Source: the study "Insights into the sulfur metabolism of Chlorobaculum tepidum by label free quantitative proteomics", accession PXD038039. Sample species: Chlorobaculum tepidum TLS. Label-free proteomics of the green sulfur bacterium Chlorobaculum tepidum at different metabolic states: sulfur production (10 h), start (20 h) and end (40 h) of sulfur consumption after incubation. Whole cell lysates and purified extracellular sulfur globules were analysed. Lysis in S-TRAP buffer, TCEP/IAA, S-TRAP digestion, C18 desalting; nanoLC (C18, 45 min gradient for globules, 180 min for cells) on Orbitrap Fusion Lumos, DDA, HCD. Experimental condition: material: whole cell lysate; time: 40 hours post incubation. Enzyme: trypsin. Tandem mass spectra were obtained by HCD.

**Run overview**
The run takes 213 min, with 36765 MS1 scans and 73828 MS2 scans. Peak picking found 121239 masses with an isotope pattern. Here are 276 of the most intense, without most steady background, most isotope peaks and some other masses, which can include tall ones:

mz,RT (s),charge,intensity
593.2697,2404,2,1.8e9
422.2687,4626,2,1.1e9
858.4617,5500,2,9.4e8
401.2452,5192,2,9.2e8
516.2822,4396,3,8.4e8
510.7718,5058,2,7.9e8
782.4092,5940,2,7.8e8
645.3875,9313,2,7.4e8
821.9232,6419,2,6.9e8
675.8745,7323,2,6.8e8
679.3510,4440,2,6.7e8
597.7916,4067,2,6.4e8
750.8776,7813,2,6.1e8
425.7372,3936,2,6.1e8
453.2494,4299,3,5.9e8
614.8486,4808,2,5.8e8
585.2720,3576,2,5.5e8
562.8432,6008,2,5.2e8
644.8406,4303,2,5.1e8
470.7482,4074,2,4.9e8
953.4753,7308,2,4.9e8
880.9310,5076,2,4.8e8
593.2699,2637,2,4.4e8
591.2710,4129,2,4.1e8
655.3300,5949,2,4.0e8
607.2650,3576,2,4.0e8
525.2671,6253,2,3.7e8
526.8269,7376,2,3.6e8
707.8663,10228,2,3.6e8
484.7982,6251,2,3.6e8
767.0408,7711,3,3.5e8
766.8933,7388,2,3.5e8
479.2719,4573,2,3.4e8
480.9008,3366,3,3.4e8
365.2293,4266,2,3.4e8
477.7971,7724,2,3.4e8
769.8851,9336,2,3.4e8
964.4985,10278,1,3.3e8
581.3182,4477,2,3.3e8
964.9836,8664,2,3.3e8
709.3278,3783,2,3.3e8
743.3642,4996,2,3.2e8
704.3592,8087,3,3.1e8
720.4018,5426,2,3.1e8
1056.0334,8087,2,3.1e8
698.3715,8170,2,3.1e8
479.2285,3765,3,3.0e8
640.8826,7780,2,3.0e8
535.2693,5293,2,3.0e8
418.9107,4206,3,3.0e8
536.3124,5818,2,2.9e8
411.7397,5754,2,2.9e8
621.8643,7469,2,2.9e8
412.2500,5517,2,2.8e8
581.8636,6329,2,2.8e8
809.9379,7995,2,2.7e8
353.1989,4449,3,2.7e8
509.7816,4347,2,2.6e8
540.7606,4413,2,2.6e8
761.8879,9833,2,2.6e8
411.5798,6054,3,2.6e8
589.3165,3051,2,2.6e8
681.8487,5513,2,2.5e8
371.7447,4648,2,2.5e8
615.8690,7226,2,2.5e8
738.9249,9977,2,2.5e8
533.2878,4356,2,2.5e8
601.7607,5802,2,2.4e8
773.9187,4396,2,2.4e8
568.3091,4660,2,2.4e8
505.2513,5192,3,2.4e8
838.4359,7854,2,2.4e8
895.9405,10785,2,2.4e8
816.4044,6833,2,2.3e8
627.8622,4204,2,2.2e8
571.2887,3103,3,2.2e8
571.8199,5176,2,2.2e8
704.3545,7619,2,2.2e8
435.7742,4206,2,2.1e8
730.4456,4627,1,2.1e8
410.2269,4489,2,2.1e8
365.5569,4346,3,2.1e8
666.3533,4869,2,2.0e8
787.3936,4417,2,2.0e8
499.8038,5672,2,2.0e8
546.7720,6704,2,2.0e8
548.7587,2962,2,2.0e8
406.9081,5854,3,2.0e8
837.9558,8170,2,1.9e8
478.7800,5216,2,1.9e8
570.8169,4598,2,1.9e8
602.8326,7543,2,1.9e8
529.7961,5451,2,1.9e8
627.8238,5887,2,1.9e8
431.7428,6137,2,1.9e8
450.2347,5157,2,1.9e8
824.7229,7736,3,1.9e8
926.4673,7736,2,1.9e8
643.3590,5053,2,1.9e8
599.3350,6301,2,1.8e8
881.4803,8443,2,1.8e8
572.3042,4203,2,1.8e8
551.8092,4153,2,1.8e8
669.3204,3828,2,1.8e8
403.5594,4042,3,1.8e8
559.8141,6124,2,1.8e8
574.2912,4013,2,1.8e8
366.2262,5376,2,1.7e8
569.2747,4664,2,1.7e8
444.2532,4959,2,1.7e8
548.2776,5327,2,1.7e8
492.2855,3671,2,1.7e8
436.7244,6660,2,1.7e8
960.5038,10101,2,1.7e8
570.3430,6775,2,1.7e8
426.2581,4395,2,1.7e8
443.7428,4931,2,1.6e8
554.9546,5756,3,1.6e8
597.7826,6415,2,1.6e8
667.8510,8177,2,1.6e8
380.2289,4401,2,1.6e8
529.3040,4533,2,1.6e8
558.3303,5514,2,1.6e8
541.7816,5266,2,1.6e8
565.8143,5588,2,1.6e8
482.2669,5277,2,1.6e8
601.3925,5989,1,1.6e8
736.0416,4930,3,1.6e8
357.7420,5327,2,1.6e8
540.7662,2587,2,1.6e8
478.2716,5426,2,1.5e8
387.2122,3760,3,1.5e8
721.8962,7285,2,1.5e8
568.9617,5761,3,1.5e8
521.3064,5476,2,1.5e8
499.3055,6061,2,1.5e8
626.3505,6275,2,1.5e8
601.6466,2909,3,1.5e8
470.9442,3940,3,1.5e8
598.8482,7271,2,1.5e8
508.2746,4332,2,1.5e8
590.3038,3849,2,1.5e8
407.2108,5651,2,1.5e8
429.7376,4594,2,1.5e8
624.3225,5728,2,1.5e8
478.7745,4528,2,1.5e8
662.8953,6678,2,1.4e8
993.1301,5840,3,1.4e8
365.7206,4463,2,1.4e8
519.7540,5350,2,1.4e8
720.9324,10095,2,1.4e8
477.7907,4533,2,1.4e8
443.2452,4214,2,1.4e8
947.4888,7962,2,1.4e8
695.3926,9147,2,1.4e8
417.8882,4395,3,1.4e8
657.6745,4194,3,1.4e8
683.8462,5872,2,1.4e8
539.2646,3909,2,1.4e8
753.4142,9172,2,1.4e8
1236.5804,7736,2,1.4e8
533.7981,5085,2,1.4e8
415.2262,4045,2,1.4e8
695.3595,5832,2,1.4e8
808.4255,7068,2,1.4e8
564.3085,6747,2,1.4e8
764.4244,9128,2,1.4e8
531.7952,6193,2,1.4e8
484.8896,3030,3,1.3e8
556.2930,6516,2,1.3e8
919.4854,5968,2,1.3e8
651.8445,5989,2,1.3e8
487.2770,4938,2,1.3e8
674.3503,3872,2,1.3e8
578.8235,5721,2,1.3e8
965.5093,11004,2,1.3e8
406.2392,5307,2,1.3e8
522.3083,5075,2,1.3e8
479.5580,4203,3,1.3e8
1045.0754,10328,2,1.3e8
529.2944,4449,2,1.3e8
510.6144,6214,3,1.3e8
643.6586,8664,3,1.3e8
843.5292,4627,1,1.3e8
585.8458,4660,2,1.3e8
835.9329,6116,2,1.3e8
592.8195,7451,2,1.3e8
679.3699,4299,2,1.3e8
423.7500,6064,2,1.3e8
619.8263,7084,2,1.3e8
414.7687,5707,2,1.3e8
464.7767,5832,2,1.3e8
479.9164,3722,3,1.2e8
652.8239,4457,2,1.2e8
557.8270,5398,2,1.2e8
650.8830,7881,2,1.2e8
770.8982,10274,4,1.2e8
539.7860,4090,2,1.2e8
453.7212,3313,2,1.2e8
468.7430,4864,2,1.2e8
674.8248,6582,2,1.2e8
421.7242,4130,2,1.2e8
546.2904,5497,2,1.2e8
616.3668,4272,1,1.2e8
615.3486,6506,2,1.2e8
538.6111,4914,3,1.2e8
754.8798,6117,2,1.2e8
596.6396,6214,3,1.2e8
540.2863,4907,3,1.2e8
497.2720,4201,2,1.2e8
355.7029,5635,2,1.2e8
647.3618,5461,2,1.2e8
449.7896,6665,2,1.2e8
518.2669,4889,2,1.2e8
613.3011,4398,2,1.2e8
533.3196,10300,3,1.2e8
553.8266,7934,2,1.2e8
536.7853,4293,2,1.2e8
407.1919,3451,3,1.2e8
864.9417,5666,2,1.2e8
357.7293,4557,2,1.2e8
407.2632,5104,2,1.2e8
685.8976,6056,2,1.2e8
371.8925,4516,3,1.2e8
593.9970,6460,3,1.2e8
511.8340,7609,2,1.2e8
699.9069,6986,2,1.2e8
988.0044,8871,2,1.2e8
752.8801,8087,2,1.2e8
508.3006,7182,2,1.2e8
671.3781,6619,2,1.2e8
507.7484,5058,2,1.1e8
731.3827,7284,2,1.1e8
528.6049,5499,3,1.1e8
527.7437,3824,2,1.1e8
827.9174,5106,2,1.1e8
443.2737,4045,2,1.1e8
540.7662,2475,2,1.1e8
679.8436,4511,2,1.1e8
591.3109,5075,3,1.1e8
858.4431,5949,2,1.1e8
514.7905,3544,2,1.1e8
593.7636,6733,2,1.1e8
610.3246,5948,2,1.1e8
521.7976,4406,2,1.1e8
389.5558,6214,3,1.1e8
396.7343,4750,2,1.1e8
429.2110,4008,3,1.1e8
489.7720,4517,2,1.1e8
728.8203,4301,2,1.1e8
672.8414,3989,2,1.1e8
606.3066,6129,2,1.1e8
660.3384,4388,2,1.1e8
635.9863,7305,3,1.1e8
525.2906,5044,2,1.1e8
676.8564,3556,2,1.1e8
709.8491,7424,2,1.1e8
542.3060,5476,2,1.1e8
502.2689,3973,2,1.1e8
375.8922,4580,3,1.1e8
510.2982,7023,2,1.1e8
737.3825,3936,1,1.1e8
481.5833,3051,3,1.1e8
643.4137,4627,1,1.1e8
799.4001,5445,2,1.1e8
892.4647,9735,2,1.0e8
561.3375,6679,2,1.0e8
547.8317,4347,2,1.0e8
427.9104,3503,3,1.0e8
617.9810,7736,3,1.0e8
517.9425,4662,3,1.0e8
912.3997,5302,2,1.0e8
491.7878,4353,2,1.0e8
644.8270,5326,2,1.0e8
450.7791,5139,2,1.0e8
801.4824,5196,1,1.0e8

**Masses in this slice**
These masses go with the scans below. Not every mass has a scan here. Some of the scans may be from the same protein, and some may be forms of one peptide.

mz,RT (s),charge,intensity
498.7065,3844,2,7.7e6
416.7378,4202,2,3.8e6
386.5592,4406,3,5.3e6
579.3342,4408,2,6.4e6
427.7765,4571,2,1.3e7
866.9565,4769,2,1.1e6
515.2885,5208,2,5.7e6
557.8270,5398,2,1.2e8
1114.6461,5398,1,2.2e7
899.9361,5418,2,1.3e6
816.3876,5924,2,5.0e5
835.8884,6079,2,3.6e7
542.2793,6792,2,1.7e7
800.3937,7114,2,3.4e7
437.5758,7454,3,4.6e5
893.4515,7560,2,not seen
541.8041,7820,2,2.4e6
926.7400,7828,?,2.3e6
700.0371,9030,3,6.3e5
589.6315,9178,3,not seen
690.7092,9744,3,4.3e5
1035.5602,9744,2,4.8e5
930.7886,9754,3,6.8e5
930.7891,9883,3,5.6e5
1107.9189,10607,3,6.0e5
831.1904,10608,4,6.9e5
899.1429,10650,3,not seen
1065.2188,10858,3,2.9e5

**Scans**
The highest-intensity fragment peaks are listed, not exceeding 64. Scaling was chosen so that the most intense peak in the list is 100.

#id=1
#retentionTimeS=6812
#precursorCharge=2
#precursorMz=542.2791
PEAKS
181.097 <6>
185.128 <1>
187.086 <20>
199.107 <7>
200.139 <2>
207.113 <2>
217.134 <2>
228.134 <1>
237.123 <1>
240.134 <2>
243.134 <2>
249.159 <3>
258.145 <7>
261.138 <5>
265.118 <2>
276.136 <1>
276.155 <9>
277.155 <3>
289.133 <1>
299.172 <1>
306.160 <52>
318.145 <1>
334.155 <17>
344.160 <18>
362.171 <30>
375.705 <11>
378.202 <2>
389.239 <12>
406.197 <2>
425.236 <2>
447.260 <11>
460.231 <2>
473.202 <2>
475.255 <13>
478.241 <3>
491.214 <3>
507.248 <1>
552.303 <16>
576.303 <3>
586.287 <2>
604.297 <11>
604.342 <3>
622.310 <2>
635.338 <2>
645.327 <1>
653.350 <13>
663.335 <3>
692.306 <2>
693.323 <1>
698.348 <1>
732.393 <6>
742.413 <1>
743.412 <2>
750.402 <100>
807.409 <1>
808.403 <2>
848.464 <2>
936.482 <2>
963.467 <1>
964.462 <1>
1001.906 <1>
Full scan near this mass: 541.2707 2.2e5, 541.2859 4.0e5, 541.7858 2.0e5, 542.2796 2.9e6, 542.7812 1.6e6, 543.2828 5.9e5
Best hit: FWPTYIEK 99%
Matched peaks: 276.16 = y2; 389.24 = y3; 552.30 = y4; 653.35 = y5; 750.40 = y6; 375.71 = y6^2; 936.48 = y7; 334.16 = b2; 808.40 = b6; 258.15 = y2-H2O; 635.34 = y5-H2O; 732.39 = y6-H2O; 460.23 = y7-NH3^2; 306.16 = a2; 181.10 = internal-PT-H2O; 199.11 = internal-PT; 237.12 = internal-TY-CO; 243.13 = internal-IE; 249.16 = internal-YI-CO; 265.12 = internal-TY; 277.16 = internal-YI; 344.16 = internal-PTY-H2O; 362.17 = internal-PTY; 378.20 = internal-TYI; 406.20 = internal-YIE; 475.26 = internal-PTYI; 507.25 = internal-TYIE; 604.30 = internal-PTYIE

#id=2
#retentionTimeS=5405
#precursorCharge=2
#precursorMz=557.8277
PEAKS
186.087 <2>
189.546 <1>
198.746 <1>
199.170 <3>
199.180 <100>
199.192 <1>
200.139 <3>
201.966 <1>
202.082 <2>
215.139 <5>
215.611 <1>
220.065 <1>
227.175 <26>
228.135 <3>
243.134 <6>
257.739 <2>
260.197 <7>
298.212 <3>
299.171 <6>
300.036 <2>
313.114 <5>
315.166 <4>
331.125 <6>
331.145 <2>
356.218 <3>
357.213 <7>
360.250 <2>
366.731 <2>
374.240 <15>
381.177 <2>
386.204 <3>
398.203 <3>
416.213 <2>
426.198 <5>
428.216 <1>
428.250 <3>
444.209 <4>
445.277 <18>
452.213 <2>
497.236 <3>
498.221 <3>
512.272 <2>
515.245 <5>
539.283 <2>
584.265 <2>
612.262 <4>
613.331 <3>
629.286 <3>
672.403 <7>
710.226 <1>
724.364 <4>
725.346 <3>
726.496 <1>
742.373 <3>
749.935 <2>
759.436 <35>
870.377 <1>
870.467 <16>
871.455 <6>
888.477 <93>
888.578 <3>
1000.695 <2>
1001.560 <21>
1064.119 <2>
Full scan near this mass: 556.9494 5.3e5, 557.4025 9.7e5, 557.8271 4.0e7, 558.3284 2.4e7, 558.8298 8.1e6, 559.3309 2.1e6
Best hit: IIESNLANLK 99%
Matched peaks: 260.20 = y2; 374.24 = y3; 445.28 = y4; 672.40 = y6; 759.44 = y7; 888.48 = y8; 1001.56 = y9; 227.18 = b2; 356.22 = b3; 357.21 = y3-NH3; 428.25 = y4-NH3; 870.47 = y8-H2O; 871.46 = y8-NH3; 539.28 = b5-H2O; 199.18 = a2; 186.09 = internal-AN; 200.14 = internal-NL-CO; 202.08 = internal-SN; 215.14 = internal-IE-CO; 228.14 = internal-NL; 243.13 = internal-IE; 299.17 = internal-NLA; 313.11 = internal-ESN-H2O; 315.17 = internal-SNL; 331.13 = internal-ESN; 386.20 = internal-SNLA; 444.21 = internal-IESN

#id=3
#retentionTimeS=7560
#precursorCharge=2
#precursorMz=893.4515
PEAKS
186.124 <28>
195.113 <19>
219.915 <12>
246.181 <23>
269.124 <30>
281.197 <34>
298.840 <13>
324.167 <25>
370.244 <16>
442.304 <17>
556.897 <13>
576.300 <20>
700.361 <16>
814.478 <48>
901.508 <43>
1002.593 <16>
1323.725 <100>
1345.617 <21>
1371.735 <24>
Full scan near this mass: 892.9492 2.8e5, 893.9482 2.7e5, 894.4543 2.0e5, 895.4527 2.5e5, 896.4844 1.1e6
Best hit: GKLAAAFGSYGWSGEGVK as its M+1 isotope 60%; or something else 40%
Matched peaks: 246.18 = y2; 576.30 = y6; 186.12 = b2; 370.24 = b4; 281.20 = b3-H2O

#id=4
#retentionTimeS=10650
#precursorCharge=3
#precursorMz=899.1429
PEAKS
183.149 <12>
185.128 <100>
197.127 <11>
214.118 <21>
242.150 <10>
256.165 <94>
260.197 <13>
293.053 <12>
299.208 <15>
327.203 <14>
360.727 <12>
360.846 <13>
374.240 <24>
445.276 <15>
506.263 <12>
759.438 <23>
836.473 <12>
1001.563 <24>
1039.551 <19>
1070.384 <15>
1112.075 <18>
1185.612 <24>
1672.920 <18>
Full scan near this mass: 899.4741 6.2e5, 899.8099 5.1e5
Compared with scan 2, the neutral mass is about 1580.77 Da heavier. Shared peaks include that scan's y2, y3, y4, y7 and y9.
Best hit: LAAAFGSYGWSGEGVKIIESNLANLK 90%
Matched peaks: 260.20 = y2; 374.24 = y3; 445.28 = y4; 759.44 = y7; 1001.56 = y9; 836.47 = y16^2; 1039.55 = y19^2; 185.13 = b2; 256.17 = b3; 327.20 = b4; 299.21 = a4; 214.12 = internal-AAA

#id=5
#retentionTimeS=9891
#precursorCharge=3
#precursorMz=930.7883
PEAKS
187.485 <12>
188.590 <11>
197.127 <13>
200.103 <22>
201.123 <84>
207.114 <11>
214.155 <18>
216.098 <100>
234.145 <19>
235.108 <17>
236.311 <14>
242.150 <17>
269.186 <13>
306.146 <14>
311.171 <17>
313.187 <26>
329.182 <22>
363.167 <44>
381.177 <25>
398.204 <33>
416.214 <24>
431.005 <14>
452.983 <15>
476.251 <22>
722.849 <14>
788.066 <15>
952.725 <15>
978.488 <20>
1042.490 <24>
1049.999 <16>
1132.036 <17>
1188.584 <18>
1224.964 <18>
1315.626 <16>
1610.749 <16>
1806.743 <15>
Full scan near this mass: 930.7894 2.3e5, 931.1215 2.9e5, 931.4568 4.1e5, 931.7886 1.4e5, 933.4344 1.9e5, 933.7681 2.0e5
Best hit: SLSQIYAQLIDDESGKTLM[Oxidation]AASSMSK 45%; or SLSQIYAQLIDDESGKTLMAASSM[Oxidation]SK 15%; or something else 40%
Matched peaks under the best match: 234.15 = y2; 1042.49 = y10; 1050.00 = y20^2; 201.12 = b2; 416.21 = b4; 978.49 = y10-CH4SO; 398.20 = b4-H2O; 311.17 = internal-LSQ-H2O; 313.19 = internal-AQL; 329.18 = internal-LSQ; 363.17 = internal-YAQ; 476.25 = internal-QIYA

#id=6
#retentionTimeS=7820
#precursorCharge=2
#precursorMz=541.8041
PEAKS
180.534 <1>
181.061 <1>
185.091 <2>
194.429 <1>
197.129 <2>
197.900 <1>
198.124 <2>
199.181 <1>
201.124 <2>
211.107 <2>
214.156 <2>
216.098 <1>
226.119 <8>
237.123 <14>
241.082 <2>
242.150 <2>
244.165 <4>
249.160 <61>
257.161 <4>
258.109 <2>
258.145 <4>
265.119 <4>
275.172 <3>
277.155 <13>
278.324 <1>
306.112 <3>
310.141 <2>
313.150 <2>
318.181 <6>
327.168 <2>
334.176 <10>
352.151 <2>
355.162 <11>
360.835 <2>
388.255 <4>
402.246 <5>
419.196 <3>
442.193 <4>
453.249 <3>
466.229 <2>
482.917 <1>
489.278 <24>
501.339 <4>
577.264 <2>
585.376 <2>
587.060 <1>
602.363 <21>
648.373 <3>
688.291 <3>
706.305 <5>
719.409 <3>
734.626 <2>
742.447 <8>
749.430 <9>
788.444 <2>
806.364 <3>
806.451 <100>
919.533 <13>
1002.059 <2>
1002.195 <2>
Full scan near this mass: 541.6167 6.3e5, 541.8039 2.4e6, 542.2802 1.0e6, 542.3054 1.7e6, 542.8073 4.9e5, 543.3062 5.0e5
Best hit: YLGFLSGAVR 99%
Matched peaks: 402.25 = y4; 489.28 = y5; 602.36 = y6; 749.43 = y7; 806.45 = y8; 919.53 = y9; 277.16 = b2; 334.18 = b3; 257.16 = y2-NH3; 788.44 = y8-H2O; 249.16 = a2; 201.12 = internal-LS; 216.10 = internal-SGA; 258.15 = internal-LSG; 318.18 = internal-LGF

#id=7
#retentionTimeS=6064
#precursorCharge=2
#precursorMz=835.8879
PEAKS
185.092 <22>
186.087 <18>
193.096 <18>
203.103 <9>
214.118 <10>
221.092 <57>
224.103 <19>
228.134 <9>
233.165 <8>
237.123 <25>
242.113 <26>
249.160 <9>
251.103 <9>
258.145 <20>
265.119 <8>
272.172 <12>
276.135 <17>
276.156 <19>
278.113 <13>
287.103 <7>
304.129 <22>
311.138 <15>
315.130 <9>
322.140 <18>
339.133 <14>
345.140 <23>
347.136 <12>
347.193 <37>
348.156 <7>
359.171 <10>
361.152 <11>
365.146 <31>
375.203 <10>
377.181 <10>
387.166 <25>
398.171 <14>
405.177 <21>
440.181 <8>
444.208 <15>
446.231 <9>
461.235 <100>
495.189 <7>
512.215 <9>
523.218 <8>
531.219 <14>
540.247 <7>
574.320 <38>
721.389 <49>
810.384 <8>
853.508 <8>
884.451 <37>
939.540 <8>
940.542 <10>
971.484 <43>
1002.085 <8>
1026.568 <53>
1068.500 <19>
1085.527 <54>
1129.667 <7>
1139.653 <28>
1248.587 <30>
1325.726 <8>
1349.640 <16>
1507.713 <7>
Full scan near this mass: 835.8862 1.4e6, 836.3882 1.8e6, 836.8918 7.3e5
Best hit: YGTTYNSYFINAEK 99%
Matched peaks: 276.16 = y2; 347.19 = y3; 461.24 = y4; 574.32 = y5; 721.39 = y6; 884.45 = y7; 971.48 = y8; 1085.53 = y9; 1248.59 = y10; 1349.64 = y11; 1507.71 = y13; 221.09 = b2; 322.14 = b3; 258.15 = y2-H2O; 444.21 = y4-NH3; 1068.50 = y9-NH3; 304.13 = b3-H2O; 405.18 = b4-H2O; 193.10 = a2; 185.09 = internal-TT-H2O; 186.09 = internal-NA; 203.10 = internal-TT; 228.13 = internal-IN; 237.12 = internal-TY-CO; 251.10 = internal-SY; 265.12 = internal-TY; 278.11 = internal-YN; 311.14 = internal-YF; 315.13 = internal-NAE; 347.14 = internal-YNS-H2O; 365.15 = internal-YNS; 375.20 = internal-FIN; 398.17 = internal-SYF; 512.22 = internal-NSYF

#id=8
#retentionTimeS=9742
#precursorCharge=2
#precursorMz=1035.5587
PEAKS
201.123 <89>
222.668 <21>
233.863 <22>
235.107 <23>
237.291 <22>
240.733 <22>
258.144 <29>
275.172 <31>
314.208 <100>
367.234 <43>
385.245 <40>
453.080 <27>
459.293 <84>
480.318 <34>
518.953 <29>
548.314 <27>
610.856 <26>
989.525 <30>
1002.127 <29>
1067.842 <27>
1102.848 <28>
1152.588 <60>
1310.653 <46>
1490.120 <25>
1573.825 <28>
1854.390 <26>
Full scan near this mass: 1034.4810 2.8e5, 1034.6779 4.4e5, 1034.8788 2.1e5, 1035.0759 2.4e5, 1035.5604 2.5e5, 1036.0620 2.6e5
Best hit: SILIAYVSAYENTSVLAQK 85%; or SILAIYVSAYENTSVLAQK 5%
Matched peaks under the best match: 275.17 = y2; 459.29 = y4; 989.53 = y9; 1152.59 = y10; 1310.65 = y12; 201.12 = b2; 314.21 = b3; 258.14 = y2-NH3; 480.32 = b5-H2O; 235.11 = internal-AY

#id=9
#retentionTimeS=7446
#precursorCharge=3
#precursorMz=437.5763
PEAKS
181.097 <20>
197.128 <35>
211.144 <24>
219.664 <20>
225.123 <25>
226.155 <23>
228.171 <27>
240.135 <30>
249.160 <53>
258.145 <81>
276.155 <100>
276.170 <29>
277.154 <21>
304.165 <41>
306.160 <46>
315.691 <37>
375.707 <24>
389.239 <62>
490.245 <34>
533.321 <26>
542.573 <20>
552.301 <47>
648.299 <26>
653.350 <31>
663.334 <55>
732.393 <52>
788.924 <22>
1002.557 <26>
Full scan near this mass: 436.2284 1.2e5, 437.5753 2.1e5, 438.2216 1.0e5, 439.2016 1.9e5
Relative to scan 1, the neutral mass is about 227.16 Da heavier. The peaks in common include that scan's y2, y3, y4, y5 and y6^2.
Best hit: VKFWPTYIEK 99%
Matched peaks: 276.16 = y2; 389.24 = y3; 552.30 = y4; 653.35 = y5; 375.71 = y6^2; 228.17 = b2; 258.15 = y2-H2O; 732.39 = y6-H2O; 211.14 = b2-NH3; 249.16 = internal-YI-CO; 276.17 = internal-KF; 277.15 = internal-YI

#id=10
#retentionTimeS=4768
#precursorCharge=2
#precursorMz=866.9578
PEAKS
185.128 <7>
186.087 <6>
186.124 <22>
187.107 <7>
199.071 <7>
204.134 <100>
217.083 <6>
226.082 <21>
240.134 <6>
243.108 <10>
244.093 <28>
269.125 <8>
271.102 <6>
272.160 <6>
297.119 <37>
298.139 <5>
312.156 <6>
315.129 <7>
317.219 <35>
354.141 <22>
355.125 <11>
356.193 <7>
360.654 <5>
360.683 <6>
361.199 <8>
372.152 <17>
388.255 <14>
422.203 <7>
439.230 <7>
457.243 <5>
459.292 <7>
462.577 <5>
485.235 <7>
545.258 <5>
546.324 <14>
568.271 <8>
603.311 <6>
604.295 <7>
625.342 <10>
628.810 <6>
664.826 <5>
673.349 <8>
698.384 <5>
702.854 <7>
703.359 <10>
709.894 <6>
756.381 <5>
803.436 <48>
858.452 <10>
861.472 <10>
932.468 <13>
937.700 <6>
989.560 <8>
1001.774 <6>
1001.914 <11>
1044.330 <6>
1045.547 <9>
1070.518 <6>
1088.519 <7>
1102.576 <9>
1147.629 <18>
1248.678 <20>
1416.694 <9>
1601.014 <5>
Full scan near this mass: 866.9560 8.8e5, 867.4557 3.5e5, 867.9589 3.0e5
Best hit: ENAGLTGTKSEVSAAIGK 99%
Matched peaks: 204.13 = y2; 317.22 = y3; 388.26 = y4; 459.29 = y5; 546.32 = y6; 861.47 = y9; 989.56 = y10; 1147.63 = y12; 1248.68 = y13; 709.89 = y15^2; 244.09 = b2; 315.13 = b3; 372.15 = b4; 485.24 = b5; 1088.52 = b11; 1416.69 = b15; 186.12 = y2-H2O; 187.11 = y2-NH3; 226.08 = b2-H2O; 297.12 = b3-H2O; 354.14 = b4-H2O; 355.13 = b4-NH3; 568.27 = b6-H2O; 1070.52 = b11-H2O; 628.81 = b13-H2O^2; 664.83 = b14-NH3^2; 756.38 = b16-H2O^2; 457.24 = a5; 185.13 = internal-AI; 186.09 = internal-NA; 199.07 = internal-SE-H2O; 217.08 = internal-SE; 243.11 = internal-NAG; 272.16 = internal-GLT; 356.19 = internal-NAGL

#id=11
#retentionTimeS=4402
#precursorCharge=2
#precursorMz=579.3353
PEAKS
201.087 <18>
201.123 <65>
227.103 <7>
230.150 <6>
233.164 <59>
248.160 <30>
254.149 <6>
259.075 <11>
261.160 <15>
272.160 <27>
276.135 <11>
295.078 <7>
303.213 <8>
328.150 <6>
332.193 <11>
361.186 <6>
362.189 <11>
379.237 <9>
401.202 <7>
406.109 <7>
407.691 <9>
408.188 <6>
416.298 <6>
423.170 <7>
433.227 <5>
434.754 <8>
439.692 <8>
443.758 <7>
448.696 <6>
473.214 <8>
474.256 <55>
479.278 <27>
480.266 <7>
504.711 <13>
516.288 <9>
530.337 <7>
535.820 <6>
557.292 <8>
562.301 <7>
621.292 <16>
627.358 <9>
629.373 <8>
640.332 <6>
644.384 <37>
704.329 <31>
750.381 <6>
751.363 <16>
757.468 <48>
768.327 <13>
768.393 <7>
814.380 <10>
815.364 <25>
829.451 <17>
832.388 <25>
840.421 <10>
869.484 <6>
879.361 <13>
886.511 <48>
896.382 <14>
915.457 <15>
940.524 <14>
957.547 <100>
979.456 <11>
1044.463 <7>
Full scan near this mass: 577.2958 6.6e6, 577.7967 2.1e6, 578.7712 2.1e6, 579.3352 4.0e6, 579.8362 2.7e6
Best hit: SLAELNNIRK 99%
Matched peaks: 303.21 = y2; 416.30 = y3; 530.34 = y4; 644.38 = y5; 757.47 = y6; 379.24 = y6^2; 886.51 = y7; 443.76 = y7^2; 957.55 = y8; 479.28 = y8^2; 535.82 = y9^2; 201.12 = b2; 272.16 = b3; 401.20 = b4; 627.36 = y5-NH3; 869.48 = y7-NH3; 434.75 = y7-H2O^2; 940.52 = y8-NH3; 254.15 = b3-H2O; 201.09 = internal-AE
Further peaks fit a co-eluting peptide: IFQM[Oxidation]M[Oxidation]PETK [z=2] - 248.16 = y2; 261.16 = b2; 474.26 = y4; 621.29 = y5; 768.33 = y6; 896.38 = y7

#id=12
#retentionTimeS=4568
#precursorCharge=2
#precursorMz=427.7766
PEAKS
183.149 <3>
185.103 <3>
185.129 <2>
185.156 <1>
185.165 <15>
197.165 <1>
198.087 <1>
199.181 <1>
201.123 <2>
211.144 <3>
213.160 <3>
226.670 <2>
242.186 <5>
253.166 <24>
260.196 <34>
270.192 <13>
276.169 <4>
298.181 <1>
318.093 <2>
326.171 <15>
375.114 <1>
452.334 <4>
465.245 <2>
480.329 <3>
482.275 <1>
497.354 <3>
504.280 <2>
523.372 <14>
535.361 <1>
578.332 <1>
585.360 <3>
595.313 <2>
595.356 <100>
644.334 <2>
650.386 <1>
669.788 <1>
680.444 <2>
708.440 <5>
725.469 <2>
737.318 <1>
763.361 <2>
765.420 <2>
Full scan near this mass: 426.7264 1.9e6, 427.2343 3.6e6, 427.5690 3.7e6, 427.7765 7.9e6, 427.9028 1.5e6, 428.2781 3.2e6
Best hit: IRPLDIK 95%
Matched peaks: 260.20 = y2; 585.36 = y5; 270.19 = b2; 480.33 = b4; 595.36 = b5; 298.18 = b5^2; 708.44 = b6; 242.19 = y2-H2O; 253.17 = b2-NH3; 578.33 = b5-NH3; 452.33 = a4; 680.44 = a6; 183.15 = internal-PL-CO; 211.14 = internal-PL; 326.17 = internal-PLD; 482.28 = internal-RPLD

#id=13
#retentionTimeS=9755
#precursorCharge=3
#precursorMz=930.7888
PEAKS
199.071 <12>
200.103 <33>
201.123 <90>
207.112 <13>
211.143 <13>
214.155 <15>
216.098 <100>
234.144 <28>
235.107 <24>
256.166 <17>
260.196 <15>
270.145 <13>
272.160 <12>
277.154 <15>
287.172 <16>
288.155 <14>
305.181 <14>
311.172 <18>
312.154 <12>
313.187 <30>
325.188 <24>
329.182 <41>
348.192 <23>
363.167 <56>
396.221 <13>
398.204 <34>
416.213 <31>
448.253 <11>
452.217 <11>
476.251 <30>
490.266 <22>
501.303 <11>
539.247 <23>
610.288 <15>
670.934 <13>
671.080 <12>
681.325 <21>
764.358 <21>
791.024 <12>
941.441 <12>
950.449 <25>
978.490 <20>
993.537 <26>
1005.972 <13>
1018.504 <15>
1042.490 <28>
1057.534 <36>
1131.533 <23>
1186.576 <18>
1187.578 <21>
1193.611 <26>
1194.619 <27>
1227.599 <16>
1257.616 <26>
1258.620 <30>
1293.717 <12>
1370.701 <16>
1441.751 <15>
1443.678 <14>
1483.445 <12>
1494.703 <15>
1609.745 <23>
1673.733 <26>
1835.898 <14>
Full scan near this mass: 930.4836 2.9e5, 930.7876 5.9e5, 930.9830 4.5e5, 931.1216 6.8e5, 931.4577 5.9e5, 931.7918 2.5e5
Best hit: SLSQIYAQLIDDESGKTLM[Oxidation]AASSMSK 99%
Matched peaks: 234.14 = y2; 452.22 = y4; 539.25 = y5; 610.29 = y6; 681.33 = y7; 941.44 = y9; 1042.49 = y10; 1227.60 = y12; 1443.68 = y14; 1673.73 = y16; 950.45 = y18^2; 1131.53 = y21^2; 201.12 = b2; 288.16 = b3; 416.21 = b4; 764.36 = y8-CH4SO; 978.49 = y10-CH4SO; 1494.70 = y15-CH4SO; 1609.75 = y16-CH4SO; 1835.90 = y18-CH4SO; 1005.97 = y19-NH3^2; 270.15 = b3-H2O; 398.20 = b4-H2O; 287.17 = internal-GKT; 311.17 = internal-LSQ-H2O; 313.19 = internal-AQL; 329.18 = internal-LSQ; 348.19 = internal-IYA; 363.17 = internal-YAQ; 476.25 = internal-QIYA; 490.27 = internal-KTLM[Oxidation]

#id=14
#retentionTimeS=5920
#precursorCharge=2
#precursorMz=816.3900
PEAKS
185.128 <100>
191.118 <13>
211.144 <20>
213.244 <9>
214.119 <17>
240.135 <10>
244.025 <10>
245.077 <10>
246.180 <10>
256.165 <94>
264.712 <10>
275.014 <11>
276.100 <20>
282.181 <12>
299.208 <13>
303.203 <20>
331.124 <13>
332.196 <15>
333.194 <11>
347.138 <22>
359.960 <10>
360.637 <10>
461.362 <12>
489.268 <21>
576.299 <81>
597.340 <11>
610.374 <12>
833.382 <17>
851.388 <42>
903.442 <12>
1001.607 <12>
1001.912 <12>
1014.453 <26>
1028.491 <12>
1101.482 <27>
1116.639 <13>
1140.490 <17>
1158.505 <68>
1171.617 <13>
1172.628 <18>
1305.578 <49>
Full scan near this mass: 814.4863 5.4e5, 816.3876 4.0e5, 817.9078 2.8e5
Best hit: LAAAFGSYGW[Dioxidation]SGEGVK 90%
Matched peaks: 246.18 = y2; 303.20 = y3; 489.27 = y5; 576.30 = y6; 851.39 = y8; 1014.45 = y9; 1101.48 = y10; 1158.51 = y11; 1305.58 = y12; 185.13 = b2; 256.17 = b3; 833.38 = y8-H2O; 1140.49 = y11-H2O; 214.12 = internal-AAA; 276.10 = internal-GW[Dioxidation]; 331.12 = internal-SGEG

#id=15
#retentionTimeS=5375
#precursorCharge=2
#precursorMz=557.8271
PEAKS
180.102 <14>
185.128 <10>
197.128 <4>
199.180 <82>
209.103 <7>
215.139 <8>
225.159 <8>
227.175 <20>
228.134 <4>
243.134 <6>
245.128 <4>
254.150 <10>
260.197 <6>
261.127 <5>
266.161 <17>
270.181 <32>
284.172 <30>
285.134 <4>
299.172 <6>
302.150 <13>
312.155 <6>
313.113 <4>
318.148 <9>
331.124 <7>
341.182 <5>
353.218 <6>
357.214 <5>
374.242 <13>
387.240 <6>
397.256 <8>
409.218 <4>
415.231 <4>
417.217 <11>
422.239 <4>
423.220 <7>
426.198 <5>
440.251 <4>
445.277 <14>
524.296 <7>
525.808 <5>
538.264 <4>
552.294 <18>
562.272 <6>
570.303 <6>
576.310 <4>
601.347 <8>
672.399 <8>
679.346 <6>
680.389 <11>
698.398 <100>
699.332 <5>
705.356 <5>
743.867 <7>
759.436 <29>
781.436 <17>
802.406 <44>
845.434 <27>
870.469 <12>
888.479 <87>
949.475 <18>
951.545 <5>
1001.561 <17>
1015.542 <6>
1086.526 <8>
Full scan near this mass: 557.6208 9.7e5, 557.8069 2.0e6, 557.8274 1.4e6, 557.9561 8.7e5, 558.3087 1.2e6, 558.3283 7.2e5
Same precursor as scan 2. Shared peaks include scan 2's b2, y2, y3, y4, y6, y7, y8 and y9.
Best hit: IIESNLANLK 99%
Matched peaks: 260.20 = y2; 374.24 = y3; 445.28 = y4; 672.40 = y6; 759.44 = y7; 888.48 = y8; 1001.56 = y9; 227.18 = b2; 357.21 = y3-NH3; 870.47 = y8-H2O; 199.18 = a2; 299.17 = internal-NLA; 313.11 = internal-ESN-H2O; 331.12 = internal-ESN
Further peaks fit a co-eluting peptide: ALESIAHFPESDAKR [z=3] - 185.13 = b2; 576.31 = y5; 705.36 = y6; 802.41 = y7; 949.48 = y8; 1086.53 = y9

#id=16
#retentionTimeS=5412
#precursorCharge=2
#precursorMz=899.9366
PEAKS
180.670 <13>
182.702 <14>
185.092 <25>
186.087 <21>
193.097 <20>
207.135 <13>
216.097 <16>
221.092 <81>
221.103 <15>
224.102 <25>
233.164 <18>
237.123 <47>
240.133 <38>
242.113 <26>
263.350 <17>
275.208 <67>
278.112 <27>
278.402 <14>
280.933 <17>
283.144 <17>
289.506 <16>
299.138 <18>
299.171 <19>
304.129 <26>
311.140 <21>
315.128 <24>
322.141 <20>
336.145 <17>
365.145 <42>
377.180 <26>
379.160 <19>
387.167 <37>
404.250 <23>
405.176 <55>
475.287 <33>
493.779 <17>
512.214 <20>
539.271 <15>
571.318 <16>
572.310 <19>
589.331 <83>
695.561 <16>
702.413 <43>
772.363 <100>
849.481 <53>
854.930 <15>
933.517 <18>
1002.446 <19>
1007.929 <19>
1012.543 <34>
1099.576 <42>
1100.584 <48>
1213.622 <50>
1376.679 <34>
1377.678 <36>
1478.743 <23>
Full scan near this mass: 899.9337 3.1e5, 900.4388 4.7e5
Relative to scan 7, the neutral mass is about 128.10 Da heavier. The peaks in common include scan 7's b2 and b3. Shifted by that mass: that scan's y2 to 404.25 (y3 here), y3 to 475.29 (y4 here), y4 to 589.33 (y5 here), y5 to 702.41 (y6 here), y6 to 849.48 (y7 here).
Best hit: YGTTYNSYFINAEKK 99%
Matched peaks: 275.21 = y2; 404.25 = y3; 475.29 = y4; 589.33 = y5; 702.41 = y6; 849.48 = y7; 1012.54 = y8; 1099.58 = y9; 1213.62 = y10; 1376.68 = y11; 221.09 = b2; 322.14 = b3; 571.32 = y5-H2O; 304.13 = b3-H2O; 405.18 = b4-H2O; 193.10 = a2; 186.09 = internal-NA; 278.11 = internal-YN; 283.14 = internal-YF-CO; 299.17 = internal-INA; 311.14 = internal-YF; 315.13 = internal-NAE; 365.15 = internal-YNS; 379.16 = internal-TYN; 512.21 = internal-NSYF; 1100.58 = y9 iso1; 1377.68 = y11 iso1

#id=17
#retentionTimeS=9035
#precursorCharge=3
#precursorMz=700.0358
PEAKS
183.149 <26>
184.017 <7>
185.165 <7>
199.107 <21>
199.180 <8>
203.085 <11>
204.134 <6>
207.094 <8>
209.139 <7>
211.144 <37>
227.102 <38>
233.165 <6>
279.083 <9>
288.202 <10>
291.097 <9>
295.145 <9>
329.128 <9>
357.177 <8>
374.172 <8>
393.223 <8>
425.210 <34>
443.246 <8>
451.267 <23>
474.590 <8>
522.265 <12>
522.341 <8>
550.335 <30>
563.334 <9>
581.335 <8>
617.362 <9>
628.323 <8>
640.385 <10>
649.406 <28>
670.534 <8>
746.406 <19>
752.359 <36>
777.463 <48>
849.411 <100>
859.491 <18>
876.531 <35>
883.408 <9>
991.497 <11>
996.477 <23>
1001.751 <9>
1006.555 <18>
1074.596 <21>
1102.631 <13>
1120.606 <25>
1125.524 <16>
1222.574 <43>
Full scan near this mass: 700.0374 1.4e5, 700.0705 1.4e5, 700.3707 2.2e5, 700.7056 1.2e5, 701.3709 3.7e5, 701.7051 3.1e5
Best hit: VTLHVVQVPEFPTEEAFR 99%
Matched peaks: 393.22 = y3; 522.27 = y4; 752.36 = y6; 849.41 = y7; 425.21 = y7^2; 996.48 = y8; 1125.52 = y9; 1222.57 = y10; 451.27 = b4; 550.34 = b5; 649.41 = b6; 777.46 = b7; 876.53 = b8; 1102.63 = b10; 991.50 = y17-NH3^2; 522.34 = a5; 199.11 = internal-PT; 227.10 = internal-PE; 374.17 = internal-PEF

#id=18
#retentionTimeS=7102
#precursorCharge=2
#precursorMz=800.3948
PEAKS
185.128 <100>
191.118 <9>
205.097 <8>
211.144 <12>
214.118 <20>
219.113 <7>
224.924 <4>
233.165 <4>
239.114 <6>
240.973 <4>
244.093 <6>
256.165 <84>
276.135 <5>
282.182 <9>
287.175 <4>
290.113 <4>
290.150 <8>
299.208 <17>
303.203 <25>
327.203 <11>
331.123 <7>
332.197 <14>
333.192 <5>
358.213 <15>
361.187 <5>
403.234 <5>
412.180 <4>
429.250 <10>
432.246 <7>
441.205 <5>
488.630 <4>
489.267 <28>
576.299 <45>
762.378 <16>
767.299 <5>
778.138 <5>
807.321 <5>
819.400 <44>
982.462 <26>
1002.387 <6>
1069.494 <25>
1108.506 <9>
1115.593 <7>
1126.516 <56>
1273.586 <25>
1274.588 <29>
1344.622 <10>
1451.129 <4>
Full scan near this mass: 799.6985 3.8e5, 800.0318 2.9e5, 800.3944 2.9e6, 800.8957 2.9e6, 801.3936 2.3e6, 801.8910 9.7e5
Compared with scan 14, this peptide measures about 31.99 Da lighter. The peaks in common include scan 14's b2, b3, y3, y5 and y6. Moved by the same mass: scan 14's y8 to 819.40, y9 to 982.46, y10 to 1069.49, y11 to 1126.52, y12 to 1273.59.
Best hit: LAAAFGSYGWSGEGVK 99%
Matched peaks: 303.20 = y3; 432.25 = y4; 489.27 = y5; 576.30 = y6; 762.38 = y7; 819.40 = y8; 982.46 = y9; 1069.49 = y10; 1126.52 = y11; 1273.59 = y12; 1344.62 = y13; 185.13 = b2; 256.17 = b3; 327.20 = b4; 1108.51 = y11-H2O; 299.21 = a4; 191.12 = internal-AF-CO; 205.10 = internal-FG; 214.12 = internal-AAA; 219.11 = internal-AF; 244.09 = internal-GEG; 276.14 = internal-AFG; 290.15 = internal-AAF; 331.12 = internal-SGEG; 361.19 = internal-AAAF; 1274.59 = y12 iso1

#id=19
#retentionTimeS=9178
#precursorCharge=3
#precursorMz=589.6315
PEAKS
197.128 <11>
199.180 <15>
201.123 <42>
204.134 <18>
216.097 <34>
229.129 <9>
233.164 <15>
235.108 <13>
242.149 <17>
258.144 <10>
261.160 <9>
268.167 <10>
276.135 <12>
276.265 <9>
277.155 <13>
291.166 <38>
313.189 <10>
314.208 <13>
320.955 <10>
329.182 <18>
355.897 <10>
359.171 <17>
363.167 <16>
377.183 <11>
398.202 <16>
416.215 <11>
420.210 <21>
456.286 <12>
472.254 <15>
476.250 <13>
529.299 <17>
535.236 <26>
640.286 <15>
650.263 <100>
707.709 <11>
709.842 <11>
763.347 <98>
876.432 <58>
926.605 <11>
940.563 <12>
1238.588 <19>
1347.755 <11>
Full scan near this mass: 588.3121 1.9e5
Against scan 13, the neutral mass is about 1023.47 Da lighter. Shared peaks include that scan's b2 and b4. Shifted by that mass: scan 13's y12 to 204.13 (y2 here), y14 to 420.21 (y4 here), y16 to 650.26 (y6 here).
Best hit: SLSQIYAQLIDDESGK 99%
Matched peaks: 204.13 = y2; 291.17 = y3; 420.21 = y4; 535.24 = y5; 650.26 = y6; 763.35 = y7; 876.43 = y8; 1238.59 = y11; 201.12 = b2; 416.22 = b4; 529.30 = b5; 398.20 = b4-H2O; 216.10 = internal-SQ; 235.11 = internal-YA; 242.15 = internal-QI; 277.16 = internal-IY; 313.19 = internal-AQL; 329.18 = internal-LSQ; 363.17 = internal-YAQ; 476.25 = internal-QIYA

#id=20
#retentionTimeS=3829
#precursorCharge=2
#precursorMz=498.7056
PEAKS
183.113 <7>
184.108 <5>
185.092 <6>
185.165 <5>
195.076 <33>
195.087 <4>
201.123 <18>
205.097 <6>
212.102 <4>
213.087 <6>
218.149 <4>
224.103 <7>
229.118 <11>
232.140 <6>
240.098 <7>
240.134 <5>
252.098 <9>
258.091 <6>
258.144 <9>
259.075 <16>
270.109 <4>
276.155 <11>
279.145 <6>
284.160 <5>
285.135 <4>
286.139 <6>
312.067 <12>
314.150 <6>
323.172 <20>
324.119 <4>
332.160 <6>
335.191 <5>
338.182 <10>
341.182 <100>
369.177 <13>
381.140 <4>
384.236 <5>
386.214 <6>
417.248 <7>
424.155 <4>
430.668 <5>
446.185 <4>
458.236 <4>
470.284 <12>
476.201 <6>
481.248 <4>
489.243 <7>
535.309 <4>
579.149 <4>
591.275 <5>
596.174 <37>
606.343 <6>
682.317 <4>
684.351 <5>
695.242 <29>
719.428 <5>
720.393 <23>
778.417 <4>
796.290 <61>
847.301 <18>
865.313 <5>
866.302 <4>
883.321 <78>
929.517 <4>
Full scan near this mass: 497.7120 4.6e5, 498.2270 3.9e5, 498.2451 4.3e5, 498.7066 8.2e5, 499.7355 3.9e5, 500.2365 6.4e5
Best hit: none found

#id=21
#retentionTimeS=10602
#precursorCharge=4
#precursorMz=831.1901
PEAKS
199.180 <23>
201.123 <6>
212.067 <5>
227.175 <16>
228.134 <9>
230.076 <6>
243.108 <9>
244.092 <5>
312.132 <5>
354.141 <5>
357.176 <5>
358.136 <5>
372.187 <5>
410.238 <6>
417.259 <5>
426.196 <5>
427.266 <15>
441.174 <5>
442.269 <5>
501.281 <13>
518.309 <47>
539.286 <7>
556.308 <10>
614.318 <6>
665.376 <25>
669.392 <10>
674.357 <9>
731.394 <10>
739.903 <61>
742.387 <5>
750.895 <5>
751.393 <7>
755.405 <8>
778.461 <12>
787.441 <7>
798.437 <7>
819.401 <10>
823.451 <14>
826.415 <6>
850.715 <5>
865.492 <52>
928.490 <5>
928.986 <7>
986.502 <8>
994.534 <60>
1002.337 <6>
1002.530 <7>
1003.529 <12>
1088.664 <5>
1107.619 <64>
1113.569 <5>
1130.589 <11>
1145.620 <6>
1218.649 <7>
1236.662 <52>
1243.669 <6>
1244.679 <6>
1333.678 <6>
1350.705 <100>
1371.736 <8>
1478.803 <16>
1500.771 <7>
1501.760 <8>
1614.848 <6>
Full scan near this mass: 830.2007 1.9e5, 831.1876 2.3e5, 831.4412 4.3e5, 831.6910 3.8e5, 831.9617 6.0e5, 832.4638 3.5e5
Best hit: LIVENQSLLNNLDNQIEQLQSQLQENRK 90%
Matched peaks: 417.26 = y3; 674.36 = y5; 787.44 = y6; 1002.53 = y8; 1130.59 = y9; 1243.67 = y10; 1371.74 = y11; 1500.77 = y12; 750.90 = y12^2; 928.49 = y15^2; 227.18 = b2; 1113.57 = y9-NH3; 742.39 = y12-NH3^2; 798.44 = y13-H2O^2; 199.18 = a2; 358.14 = internal-DNQ; 442.27 = internal-QSLL; 751.39 = y12^2 iso1; 928.99 = y15^2 iso1; 1244.68 = y10 iso1

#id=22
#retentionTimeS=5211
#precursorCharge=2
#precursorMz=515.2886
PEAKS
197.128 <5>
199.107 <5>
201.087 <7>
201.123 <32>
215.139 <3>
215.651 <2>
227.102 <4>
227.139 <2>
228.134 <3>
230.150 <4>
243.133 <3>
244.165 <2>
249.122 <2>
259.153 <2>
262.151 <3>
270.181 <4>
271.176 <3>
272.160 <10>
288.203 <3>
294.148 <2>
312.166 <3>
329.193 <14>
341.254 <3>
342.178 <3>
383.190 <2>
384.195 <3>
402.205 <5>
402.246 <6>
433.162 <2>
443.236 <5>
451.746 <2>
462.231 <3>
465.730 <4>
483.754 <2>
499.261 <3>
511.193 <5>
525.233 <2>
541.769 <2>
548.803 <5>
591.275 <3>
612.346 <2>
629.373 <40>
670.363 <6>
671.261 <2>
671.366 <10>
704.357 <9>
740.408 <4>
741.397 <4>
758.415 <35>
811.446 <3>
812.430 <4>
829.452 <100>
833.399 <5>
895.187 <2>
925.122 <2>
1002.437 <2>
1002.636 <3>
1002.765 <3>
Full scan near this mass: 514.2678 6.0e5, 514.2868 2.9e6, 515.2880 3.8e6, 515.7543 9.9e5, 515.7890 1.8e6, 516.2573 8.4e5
Against scan 11, the neutral mass is about 128.09 Da lighter. Shared peaks include that scan's b2 and b3. Moved by the same mass: that scan's y3 to 288.20 (y2 here), y4 to 402.25 (y3 here), y6 to 629.37 (y5 here), y7 to 758.42 (y6 here), y8 to 829.45 (y7 here).
Best hit: SLAELNNIR 99%
Matched peaks: 288.20 = y2; 402.25 = y3; 629.37 = y5; 758.42 = y6; 829.45 = y7; 201.12 = b2; 272.16 = b3; 271.18 = y2-NH3; 499.26 = y4-NH3; 612.35 = y5-NH3; 740.41 = y6-H2O; 811.45 = y7-H2O; 812.43 = y7-NH3; 383.19 = b4-H2O; 244.17 = a3; 201.09 = internal-AE; 215.14 = internal-EL-CO; 228.13 = internal-LN; 243.13 = internal-EL; 342.18 = internal-LNN
Further peaks fit a co-eluting peptide: TKELLNTANLNPGR [z=3] - 230.15 = b2; 329.19 = y3; 443.24 = y4; 670.36 = y6; 741.40 = y7

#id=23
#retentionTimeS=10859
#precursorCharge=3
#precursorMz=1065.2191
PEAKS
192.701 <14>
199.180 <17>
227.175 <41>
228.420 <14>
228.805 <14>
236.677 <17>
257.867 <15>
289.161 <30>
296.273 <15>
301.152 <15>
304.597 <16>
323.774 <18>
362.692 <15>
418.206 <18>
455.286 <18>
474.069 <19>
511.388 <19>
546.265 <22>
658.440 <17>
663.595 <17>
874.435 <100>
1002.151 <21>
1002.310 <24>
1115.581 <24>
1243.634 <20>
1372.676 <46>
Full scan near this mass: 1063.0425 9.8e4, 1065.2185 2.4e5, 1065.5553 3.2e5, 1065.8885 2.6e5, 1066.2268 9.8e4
Relative to scan 21, the neutral mass is about 128.10 Da lighter. The peaks in common include scan 21's b2. Moved by the same mass: that scan's y3 to 289.16 (y2 here), y5 to 546.27 (y4 here), y8 to 874.44 (y7 here), y10 to 1115.58 (y9 here), y11 to 1243.63 (y10 here).
Best hit: LIVENQSLLNNLDNQIEQLQSQLQENR 90%
Matched peaks: 289.16 = y2; 418.21 = y3; 546.27 = y4; 874.44 = y7; 1115.58 = y9; 1243.63 = y10; 1372.68 = y11; 227.18 = b2; 455.29 = b4; 199.18 = a2

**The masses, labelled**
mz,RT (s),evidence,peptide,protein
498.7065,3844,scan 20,unknown,-
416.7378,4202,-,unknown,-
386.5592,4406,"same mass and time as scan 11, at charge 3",SLAELNNIRK,Peptidase M23 (Q8KEX5)
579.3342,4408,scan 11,SLAELNNIRK,Peptidase M23 (Q8KEX5)
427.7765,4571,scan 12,IRPLDIK,"Rubredoxin:oxygen oxidoreductase, putative (Q8KA83)"
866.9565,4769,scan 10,ENAGLTGTKSEVSAAIGK,rplR
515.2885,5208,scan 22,SLAELNNIR,Peptidase M23 (Q8KEX5)
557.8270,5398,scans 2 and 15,IIESNLANLK,"Rubredoxin:oxygen oxidoreductase, putative (Q8KA83)"
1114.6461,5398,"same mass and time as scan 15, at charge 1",IIESNLANLK,"Rubredoxin:oxygen oxidoreductase, putative (Q8KA83)"
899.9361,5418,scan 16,YGTTYNSYFINAEKK,"Rubredoxin:oxygen oxidoreductase, putative (Q8KA83)"
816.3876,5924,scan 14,LAAAFGSYGW[Dioxidation]SGEGVK,"Rubredoxin:oxygen oxidoreductase, putative (Q8KA83)"
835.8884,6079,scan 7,YGTTYNSYFINAEK,"Rubredoxin:oxygen oxidoreductase, putative (Q8KA83)"
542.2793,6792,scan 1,FWPTYIEK,"Rubredoxin:oxygen oxidoreductase, putative (Q8KA83)"
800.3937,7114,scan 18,LAAAFGSYGWSGEGVK,"Rubredoxin:oxygen oxidoreductase, putative (Q8KA83)"
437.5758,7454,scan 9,VKFWPTYIEK,"Rubredoxin:oxygen oxidoreductase, putative (Q8KA83)"
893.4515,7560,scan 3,GKLAAAFGSYGWSGEGVK as its M+1 isotope (uncertain),"Rubredoxin:oxygen oxidoreductase, putative (Q8KA83), if the peptide is right"
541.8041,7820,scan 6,YLGFLSGAVR,Peptidase M23 (Q8KEX5)
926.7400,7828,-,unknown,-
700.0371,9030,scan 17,VTLHVVQVPEFPTEEAFR,DUF374 domain-containing protein (Q8KBV7)
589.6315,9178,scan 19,SLSQIYAQLIDDESGK,rplR
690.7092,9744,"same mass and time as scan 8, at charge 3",SILIAYVSAYENTSVLAQK,"Rubredoxin:oxygen oxidoreductase, putative (Q8KA83)"
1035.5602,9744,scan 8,SILIAYVSAYENTSVLAQK,"Rubredoxin:oxygen oxidoreductase, putative (Q8KA83)"
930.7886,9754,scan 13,SLSQIYAQLIDDESGKTLM[Oxidation]AASSMSK,rplR
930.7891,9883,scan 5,SLSQIYAQLIDDESGKTLM[Oxidation]AASSMSK (only a guess),"rplR, if the peptide is right"
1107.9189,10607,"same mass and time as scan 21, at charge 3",LIVENQSLLNNLDNQIEQLQSQLQENRK,Peptidase M23 (Q8KEX5)
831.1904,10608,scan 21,LIVENQSLLNNLDNQIEQLQSQLQENRK,Peptidase M23 (Q8KEX5)
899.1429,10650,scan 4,LAAAFGSYGWSGEGVKIIESNLANLK,"Rubredoxin:oxygen oxidoreductase, putative (Q8KA83)"
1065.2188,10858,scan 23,LIVENQSLLNNLDNQIEQLQSQLQENR,Peptidase M23 (Q8KEX5)

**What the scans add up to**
- Scans 1, 2, 4, 7, 8, 9, 12, 14, 15, 16 and 18: 9 peptides of Rubredoxin:oxygen oxidoreductase, putative (CT2285, Q8KA83). These scans cover residues 34-48, 56-65, 212-218, 254-272 and 339-364 of its 408 residues. Scan 3 may belong here too.
- Scans 6, 11, 21, 22 and 23: 5 peptides of Peptidase M23 (CT0557, Q8KEX5). These scans cover residues 92-101, 109-136 and 179-188 of its 188 residues.
- Scans 10, 13 and 19: 3 peptides of Large ribosomal subunit protein uL18 (rplR, Q8KAI7). These scans cover residues 35-78 of its 119 residues. Scan 5 may belong here too.